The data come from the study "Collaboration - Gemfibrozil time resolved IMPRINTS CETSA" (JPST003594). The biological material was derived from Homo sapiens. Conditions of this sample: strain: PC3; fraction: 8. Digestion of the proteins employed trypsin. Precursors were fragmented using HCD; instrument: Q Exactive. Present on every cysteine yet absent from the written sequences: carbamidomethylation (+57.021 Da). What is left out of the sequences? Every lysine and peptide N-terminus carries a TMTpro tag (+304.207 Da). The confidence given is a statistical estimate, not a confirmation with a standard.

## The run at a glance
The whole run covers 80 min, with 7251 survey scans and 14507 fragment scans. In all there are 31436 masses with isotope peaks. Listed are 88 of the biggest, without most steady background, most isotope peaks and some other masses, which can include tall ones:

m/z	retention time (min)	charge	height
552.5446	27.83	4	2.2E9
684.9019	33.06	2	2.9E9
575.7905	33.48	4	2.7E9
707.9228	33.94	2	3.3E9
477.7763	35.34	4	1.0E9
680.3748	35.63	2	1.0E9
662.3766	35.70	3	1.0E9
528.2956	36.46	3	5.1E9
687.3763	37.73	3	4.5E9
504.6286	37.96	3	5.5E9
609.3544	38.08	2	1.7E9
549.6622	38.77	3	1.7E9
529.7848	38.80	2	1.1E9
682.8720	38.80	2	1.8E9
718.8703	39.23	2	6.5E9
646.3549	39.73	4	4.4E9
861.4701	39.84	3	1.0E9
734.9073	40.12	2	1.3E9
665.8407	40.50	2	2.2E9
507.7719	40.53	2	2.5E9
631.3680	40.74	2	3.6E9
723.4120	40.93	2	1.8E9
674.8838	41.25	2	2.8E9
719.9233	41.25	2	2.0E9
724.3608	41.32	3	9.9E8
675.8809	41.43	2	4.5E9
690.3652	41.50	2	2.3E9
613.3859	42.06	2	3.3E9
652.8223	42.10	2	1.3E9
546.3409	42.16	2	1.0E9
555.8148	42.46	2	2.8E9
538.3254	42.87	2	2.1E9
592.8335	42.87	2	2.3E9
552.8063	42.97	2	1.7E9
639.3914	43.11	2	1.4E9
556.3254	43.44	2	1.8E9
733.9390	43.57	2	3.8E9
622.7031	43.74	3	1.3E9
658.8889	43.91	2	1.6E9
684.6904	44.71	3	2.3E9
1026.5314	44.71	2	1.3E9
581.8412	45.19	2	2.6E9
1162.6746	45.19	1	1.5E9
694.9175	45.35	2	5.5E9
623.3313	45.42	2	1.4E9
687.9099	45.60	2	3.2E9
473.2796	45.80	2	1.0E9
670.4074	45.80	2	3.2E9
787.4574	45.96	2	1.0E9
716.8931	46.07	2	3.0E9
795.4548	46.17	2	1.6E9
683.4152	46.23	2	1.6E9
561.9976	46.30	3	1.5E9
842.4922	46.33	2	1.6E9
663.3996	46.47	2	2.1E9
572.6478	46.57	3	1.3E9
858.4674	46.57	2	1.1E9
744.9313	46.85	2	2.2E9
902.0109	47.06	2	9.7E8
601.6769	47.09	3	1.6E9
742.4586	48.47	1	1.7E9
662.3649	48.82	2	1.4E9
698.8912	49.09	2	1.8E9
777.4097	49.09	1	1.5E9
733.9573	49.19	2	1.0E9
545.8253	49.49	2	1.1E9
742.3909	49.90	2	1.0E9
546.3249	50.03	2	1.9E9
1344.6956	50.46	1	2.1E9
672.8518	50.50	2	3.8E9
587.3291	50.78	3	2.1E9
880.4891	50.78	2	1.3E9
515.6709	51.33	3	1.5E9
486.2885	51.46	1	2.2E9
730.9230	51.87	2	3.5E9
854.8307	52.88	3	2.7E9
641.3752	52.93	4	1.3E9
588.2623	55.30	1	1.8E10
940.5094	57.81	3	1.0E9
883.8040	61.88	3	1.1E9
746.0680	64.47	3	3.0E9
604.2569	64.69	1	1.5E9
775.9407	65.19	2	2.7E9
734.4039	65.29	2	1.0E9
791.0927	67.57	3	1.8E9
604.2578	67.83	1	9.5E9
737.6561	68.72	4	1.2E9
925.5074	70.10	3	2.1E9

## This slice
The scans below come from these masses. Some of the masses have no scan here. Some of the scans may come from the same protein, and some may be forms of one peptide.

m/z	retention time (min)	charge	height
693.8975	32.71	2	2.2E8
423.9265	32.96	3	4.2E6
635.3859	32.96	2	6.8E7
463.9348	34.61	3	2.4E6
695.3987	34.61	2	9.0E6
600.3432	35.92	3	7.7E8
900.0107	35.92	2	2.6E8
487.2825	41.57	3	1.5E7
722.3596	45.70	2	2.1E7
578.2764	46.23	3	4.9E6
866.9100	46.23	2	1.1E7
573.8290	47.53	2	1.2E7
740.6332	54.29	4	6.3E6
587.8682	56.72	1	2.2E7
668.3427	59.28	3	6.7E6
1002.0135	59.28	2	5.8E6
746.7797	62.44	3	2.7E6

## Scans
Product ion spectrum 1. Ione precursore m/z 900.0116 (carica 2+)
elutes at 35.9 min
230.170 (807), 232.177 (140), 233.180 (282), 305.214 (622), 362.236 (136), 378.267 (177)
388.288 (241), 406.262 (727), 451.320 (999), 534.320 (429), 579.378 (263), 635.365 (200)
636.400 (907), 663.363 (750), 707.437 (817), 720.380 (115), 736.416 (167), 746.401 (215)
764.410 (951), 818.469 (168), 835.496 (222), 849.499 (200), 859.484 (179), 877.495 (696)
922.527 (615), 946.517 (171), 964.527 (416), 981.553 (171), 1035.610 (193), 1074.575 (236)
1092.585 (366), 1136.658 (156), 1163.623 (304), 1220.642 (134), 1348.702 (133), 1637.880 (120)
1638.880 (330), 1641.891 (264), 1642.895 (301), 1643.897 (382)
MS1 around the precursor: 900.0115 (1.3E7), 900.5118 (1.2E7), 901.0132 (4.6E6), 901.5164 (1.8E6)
Best match: TQETLSQAGQK
Assignment confidence: almost certain
Fragment annotation:
305.214  whole tag
378.267  a1
406.262  b1
451.320  y1
534.320  b2
579.378  y2
635.365  a3
636.400  y3
663.363  b3
707.437  y4
736.416  a4
746.401  b4-H2O
764.410  b4
818.469  y5-NH3
835.496  y5
849.499  a5
859.484  b5-H2O
877.495  b5
922.527  y6
946.517  b6-H2O
964.527  b6
1035.610  y7
1074.575  b7-H2O
1092.585  b7
1136.658  y8
1163.623  b8
1220.642  b9
1348.702  b10

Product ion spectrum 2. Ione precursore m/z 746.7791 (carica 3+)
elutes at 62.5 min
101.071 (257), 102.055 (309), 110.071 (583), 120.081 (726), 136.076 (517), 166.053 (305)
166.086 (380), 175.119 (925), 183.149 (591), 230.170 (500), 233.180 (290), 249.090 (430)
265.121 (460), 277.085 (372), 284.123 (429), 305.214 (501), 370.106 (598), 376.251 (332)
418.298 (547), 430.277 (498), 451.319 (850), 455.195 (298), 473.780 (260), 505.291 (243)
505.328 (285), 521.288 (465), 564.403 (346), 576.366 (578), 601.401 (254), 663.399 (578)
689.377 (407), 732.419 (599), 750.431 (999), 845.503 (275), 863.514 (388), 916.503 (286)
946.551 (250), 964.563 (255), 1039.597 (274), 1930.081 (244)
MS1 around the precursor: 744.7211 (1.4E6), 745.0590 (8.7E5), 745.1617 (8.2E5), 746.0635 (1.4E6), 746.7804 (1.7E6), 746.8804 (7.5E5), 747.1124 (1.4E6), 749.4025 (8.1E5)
Best match: AELTKVEEEIVTLR
Assignment confidence: highly likely
Fragment annotation:
102.055  immonium E
175.119  y1
305.214  whole tag
376.251  b1
505.291  b2
576.366  b5(2+)
601.401  y5

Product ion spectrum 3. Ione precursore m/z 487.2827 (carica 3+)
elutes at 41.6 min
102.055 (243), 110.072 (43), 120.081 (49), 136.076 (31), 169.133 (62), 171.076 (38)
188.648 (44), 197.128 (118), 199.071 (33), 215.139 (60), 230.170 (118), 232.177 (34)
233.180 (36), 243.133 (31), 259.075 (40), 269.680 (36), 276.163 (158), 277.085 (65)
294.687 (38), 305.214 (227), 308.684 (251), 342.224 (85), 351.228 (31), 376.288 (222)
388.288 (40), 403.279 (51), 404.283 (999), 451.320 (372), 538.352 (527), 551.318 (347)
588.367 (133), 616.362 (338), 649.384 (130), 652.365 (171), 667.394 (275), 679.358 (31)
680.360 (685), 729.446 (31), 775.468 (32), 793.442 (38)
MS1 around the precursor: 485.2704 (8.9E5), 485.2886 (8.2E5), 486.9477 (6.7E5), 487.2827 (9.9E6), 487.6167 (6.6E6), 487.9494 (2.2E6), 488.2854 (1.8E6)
Best match: VM[Oxidation]ELESK
Assignment confidence: almost certain
Fragment annotation:
102.055  immonium E
215.139  EL-CO internal
243.133  EL internal
259.075  M[Oxidation]E-H2O internal
269.680  y2(2+)
277.085  M[Oxidation]E internal
305.214  whole tag
376.288  a1
404.283  b1
451.320  y1
538.352  y2
551.318  b2
616.362  b3-CH4SO
649.384  y3-H2O
652.365  a3
667.394  y3
680.360  b3
729.446  b4-CH4SO
793.442  b4

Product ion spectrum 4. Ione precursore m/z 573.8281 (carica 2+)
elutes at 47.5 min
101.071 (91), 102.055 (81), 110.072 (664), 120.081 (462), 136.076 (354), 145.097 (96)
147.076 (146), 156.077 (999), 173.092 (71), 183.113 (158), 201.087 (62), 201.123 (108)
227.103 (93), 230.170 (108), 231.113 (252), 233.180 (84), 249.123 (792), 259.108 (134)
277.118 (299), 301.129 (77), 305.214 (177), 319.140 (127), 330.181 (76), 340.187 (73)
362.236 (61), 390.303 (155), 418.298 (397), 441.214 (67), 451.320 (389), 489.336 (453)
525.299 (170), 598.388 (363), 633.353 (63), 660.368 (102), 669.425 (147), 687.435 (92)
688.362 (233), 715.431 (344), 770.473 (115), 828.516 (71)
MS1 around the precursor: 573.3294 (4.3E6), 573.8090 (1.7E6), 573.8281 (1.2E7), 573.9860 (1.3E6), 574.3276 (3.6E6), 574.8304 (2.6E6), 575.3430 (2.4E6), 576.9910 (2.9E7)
Best match: IAPELYH
Assignment confidence: almost certain
Fragment annotation:
102.055  immonium E
110.072  immonium H
136.076  immonium Y
156.077  y1
227.103  PE internal
301.129  y2-H2O
305.214  whole tag
319.140  y2
340.187  PEL internal
390.303  a1
418.298  b1
489.336  b2
687.435  a4
715.431  b4
828.516  b5

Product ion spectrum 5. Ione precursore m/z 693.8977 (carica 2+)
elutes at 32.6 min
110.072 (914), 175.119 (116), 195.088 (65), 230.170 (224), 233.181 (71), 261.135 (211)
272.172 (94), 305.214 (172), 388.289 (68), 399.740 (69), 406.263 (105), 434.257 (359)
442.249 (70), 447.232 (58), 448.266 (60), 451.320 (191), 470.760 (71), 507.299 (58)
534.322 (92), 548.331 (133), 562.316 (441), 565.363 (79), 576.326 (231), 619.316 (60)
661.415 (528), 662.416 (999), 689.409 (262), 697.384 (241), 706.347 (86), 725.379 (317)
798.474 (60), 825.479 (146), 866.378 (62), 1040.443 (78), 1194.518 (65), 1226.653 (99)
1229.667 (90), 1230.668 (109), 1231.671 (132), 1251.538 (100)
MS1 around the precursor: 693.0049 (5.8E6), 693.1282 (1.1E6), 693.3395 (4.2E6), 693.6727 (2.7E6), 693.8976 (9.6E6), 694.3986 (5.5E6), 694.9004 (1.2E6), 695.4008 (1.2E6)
Best match: none found

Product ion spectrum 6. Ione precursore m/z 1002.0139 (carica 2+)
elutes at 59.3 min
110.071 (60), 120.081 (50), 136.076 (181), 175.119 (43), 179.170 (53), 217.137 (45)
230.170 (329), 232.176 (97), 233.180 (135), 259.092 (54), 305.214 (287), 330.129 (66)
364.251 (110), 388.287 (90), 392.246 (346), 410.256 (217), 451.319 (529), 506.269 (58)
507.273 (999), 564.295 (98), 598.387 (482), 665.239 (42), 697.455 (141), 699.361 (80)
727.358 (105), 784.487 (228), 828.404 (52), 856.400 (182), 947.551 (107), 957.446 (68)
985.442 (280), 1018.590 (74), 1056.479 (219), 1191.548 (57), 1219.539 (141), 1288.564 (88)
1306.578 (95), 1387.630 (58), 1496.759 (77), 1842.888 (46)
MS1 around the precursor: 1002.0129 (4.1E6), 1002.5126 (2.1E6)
Best match: SN[Deamidated]GYEEAYSVFK
Assignment confidence: almost certain
Fragment annotation:
120.081  immonium F
136.076  immonium Y
259.092  EE internal
305.214  whole tag
330.129  EEA internal
364.251  a1
392.246  b1
451.319  y1
507.273  b2
564.295  b3
598.387  y2
697.455  y3
699.361  a4
727.358  b4
784.487  y4
828.404  a5
856.400  b5
947.551  y5
957.446  a6
985.442  b6
1018.590  y6
1056.479  b7
1191.548  a8
1219.539  b8
1288.564  b9-H2O
1306.578  b9
1387.630  b10-H2O
1496.759  y10

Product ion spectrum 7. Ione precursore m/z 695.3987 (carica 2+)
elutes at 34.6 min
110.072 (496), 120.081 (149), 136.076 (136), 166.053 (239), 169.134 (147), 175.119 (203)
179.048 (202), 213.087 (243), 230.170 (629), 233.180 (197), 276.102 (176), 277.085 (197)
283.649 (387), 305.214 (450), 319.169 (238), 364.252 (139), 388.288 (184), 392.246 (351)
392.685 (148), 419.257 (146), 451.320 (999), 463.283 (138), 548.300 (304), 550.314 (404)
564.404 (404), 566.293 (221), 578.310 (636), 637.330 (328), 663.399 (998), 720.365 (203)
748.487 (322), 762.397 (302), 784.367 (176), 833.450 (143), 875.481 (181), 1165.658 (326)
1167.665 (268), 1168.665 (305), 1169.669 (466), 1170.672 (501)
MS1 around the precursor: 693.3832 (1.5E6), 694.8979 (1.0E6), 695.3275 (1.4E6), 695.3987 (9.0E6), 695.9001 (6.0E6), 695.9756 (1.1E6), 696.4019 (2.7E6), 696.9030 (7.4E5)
Best match: SADM[Oxidation]TIK
Assignment confidence: almost certain
Fragment annotation:
305.214  whole tag
364.252  a1
392.246  b1
451.320  y1
463.283  b2
550.314  a3
564.404  y2
578.310  b3
663.399  precursor-CH4SO(2+)
748.487  y4-CH4SO
762.397  b5-CH4SO
875.481  b6-CH4SO

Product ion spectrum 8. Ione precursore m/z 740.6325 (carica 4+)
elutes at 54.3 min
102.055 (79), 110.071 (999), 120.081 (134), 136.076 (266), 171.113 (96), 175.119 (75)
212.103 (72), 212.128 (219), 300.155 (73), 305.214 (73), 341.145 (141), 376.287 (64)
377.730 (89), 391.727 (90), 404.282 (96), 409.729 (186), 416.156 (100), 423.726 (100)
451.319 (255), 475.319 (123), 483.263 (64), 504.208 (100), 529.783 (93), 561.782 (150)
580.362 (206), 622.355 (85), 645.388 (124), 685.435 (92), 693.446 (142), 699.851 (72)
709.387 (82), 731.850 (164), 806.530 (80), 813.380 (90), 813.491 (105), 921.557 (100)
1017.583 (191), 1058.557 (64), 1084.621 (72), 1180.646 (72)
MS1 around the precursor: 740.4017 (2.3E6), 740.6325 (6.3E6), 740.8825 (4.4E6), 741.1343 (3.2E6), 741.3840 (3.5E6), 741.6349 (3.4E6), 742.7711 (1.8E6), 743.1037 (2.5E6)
Best match: VAM[Oxidation]SHFEPNEYIHYDLLEK
Assignment confidence: almost certain
Fragment annotation:
102.055  immonium E
110.071  immonium H
120.081  immonium F
136.076  immonium Y
212.103  PN internal
305.214  whole tag
341.145  EPN internal
376.287  a1
404.282  b1
416.156  HYD internal
423.726  b5(2+)
451.319  y1
475.319  b2
504.208  PNEY internal
561.782  b7(2+)
580.362  y2
622.355  b3
645.388  b4-CH4SO
693.446  y3
709.387  b4
731.850  b10(2+)
806.530  y4
813.380  b11(2+)
921.557  y5
1058.557  b7-CH4SO
1084.621  y6

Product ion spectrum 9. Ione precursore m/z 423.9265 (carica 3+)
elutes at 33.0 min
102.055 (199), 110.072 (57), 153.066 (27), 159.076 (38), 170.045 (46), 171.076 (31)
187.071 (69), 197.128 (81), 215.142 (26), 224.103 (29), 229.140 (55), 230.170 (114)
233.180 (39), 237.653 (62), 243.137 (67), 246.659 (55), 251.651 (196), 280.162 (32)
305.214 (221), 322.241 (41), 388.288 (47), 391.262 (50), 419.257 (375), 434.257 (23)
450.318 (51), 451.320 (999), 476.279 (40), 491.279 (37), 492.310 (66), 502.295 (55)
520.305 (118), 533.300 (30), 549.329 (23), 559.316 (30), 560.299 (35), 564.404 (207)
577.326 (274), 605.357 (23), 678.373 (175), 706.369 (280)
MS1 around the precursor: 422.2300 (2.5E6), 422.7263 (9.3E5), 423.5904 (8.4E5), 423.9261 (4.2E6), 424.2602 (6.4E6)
Best match: ASGGEIK
Assignment confidence: highly likely
Fragment annotation:
102.055  immonium E
159.076  GE-CO internal
187.071  GE internal
305.214  whole tag
451.320  y1
492.310  a3
502.295  b3-H2O
520.305  b3
549.329  a4
559.316  b4-H2O
564.404  y2
577.326  b4
678.373  a5
706.369  b5

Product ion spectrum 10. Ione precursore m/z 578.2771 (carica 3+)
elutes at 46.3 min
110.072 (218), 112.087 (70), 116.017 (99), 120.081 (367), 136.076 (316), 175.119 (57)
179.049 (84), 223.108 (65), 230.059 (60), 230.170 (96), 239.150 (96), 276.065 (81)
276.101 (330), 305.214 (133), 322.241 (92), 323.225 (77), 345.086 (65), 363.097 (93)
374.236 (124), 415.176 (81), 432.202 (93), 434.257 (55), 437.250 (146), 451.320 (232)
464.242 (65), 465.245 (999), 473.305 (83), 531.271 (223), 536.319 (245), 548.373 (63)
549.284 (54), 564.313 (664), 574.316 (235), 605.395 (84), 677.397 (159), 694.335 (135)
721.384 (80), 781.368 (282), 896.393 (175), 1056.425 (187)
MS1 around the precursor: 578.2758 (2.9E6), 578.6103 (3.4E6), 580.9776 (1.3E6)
Best match: CVICDSYVRPC
Assignment confidence: almost certain
Fragment annotation:
112.087  immonium R-NH3
136.076  immonium Y
179.049  y1
276.065  CD internal
276.101  y2
305.214  whole tag
345.086  CDS-H2O internal
363.097  CDS internal
415.176  y3-NH3
432.202  y3
437.250  a1
465.245  b1
531.271  y4
536.319  a2
564.313  b2
677.397  b3
694.335  y5
781.368  y6
896.393  y7
1056.425  y8

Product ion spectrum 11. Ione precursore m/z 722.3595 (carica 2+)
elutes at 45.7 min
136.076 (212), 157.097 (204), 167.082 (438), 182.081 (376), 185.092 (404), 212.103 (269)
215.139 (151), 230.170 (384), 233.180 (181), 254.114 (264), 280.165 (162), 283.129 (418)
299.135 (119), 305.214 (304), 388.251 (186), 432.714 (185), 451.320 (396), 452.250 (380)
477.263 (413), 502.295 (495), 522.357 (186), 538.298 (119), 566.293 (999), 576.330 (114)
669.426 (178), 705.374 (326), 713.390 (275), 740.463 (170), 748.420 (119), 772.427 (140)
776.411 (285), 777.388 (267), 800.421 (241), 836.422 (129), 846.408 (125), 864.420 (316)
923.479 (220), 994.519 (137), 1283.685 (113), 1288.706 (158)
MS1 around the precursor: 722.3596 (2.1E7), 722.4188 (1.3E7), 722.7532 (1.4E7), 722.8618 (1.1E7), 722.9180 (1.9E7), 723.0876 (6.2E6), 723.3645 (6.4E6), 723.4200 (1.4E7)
Best match: M[Oxidation]NPNSPSITY
Assignment confidence: almost certain
Fragment annotation:
136.076  immonium Y
182.081  y1
283.129  y2
299.135  PNS internal
305.214  whole tag
452.250  b1
502.295  b2-CH4SO
538.298  a2
566.293  b2
713.390  b4-CH4SO
777.388  b4
800.421  b5-CH4SO
836.422  a5
846.408  b5-H2O
864.420  b5

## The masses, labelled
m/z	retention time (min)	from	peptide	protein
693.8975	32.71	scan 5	not assigned	-
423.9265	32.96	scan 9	ASGGEIK	LIMA1
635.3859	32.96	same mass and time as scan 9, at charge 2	ASGGEIK	LIMA1
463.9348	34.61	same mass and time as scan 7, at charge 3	SADM[Oxidation]TIK	PAFAH1B1
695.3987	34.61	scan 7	SADM[Oxidation]TIK	PAFAH1B1
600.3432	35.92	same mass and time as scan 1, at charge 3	TQETLSQAGQK	TPD52L2
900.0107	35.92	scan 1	TQETLSQAGQK	TPD52L2
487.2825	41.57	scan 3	VM[Oxidation]ELESK	PAFAH1B1
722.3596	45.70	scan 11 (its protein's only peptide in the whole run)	M[Oxidation]NPNSPSITY	ERH (rests on one peptide)
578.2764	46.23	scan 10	CVICDSYVRPC	PHF5A
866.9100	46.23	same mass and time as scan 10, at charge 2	CVICDSYVRPC	PHF5A
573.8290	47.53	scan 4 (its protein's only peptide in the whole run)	IAPELYH	KARS1 (rests on one peptide)
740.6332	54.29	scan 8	VAM[Oxidation]SHFEPNEYIHYDLLEK	ACO2
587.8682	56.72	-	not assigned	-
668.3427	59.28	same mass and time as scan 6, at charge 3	SN[Deamidated]GYEEAYSVFK	PAFAH1B1
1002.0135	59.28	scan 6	SN[Deamidated]GYEEAYSVFK	PAFAH1B1
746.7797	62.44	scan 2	AELTKVEEEIVTLR	TPD52L2

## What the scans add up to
- Scans 1 and 2: 2 peptides of Tumor protein D54 (TPD52L2, O43399). These scans cover residues 51-64 and 129-139 of its 206 residues.
- Scans 3, 6 and 7: 3 peptides of Platelet-activating factor acetylhydrolase IB subunit beta (PAFAH1B1, P43034). These scans cover residues 21-32, 65-71 and 169-175 of its 410 residues.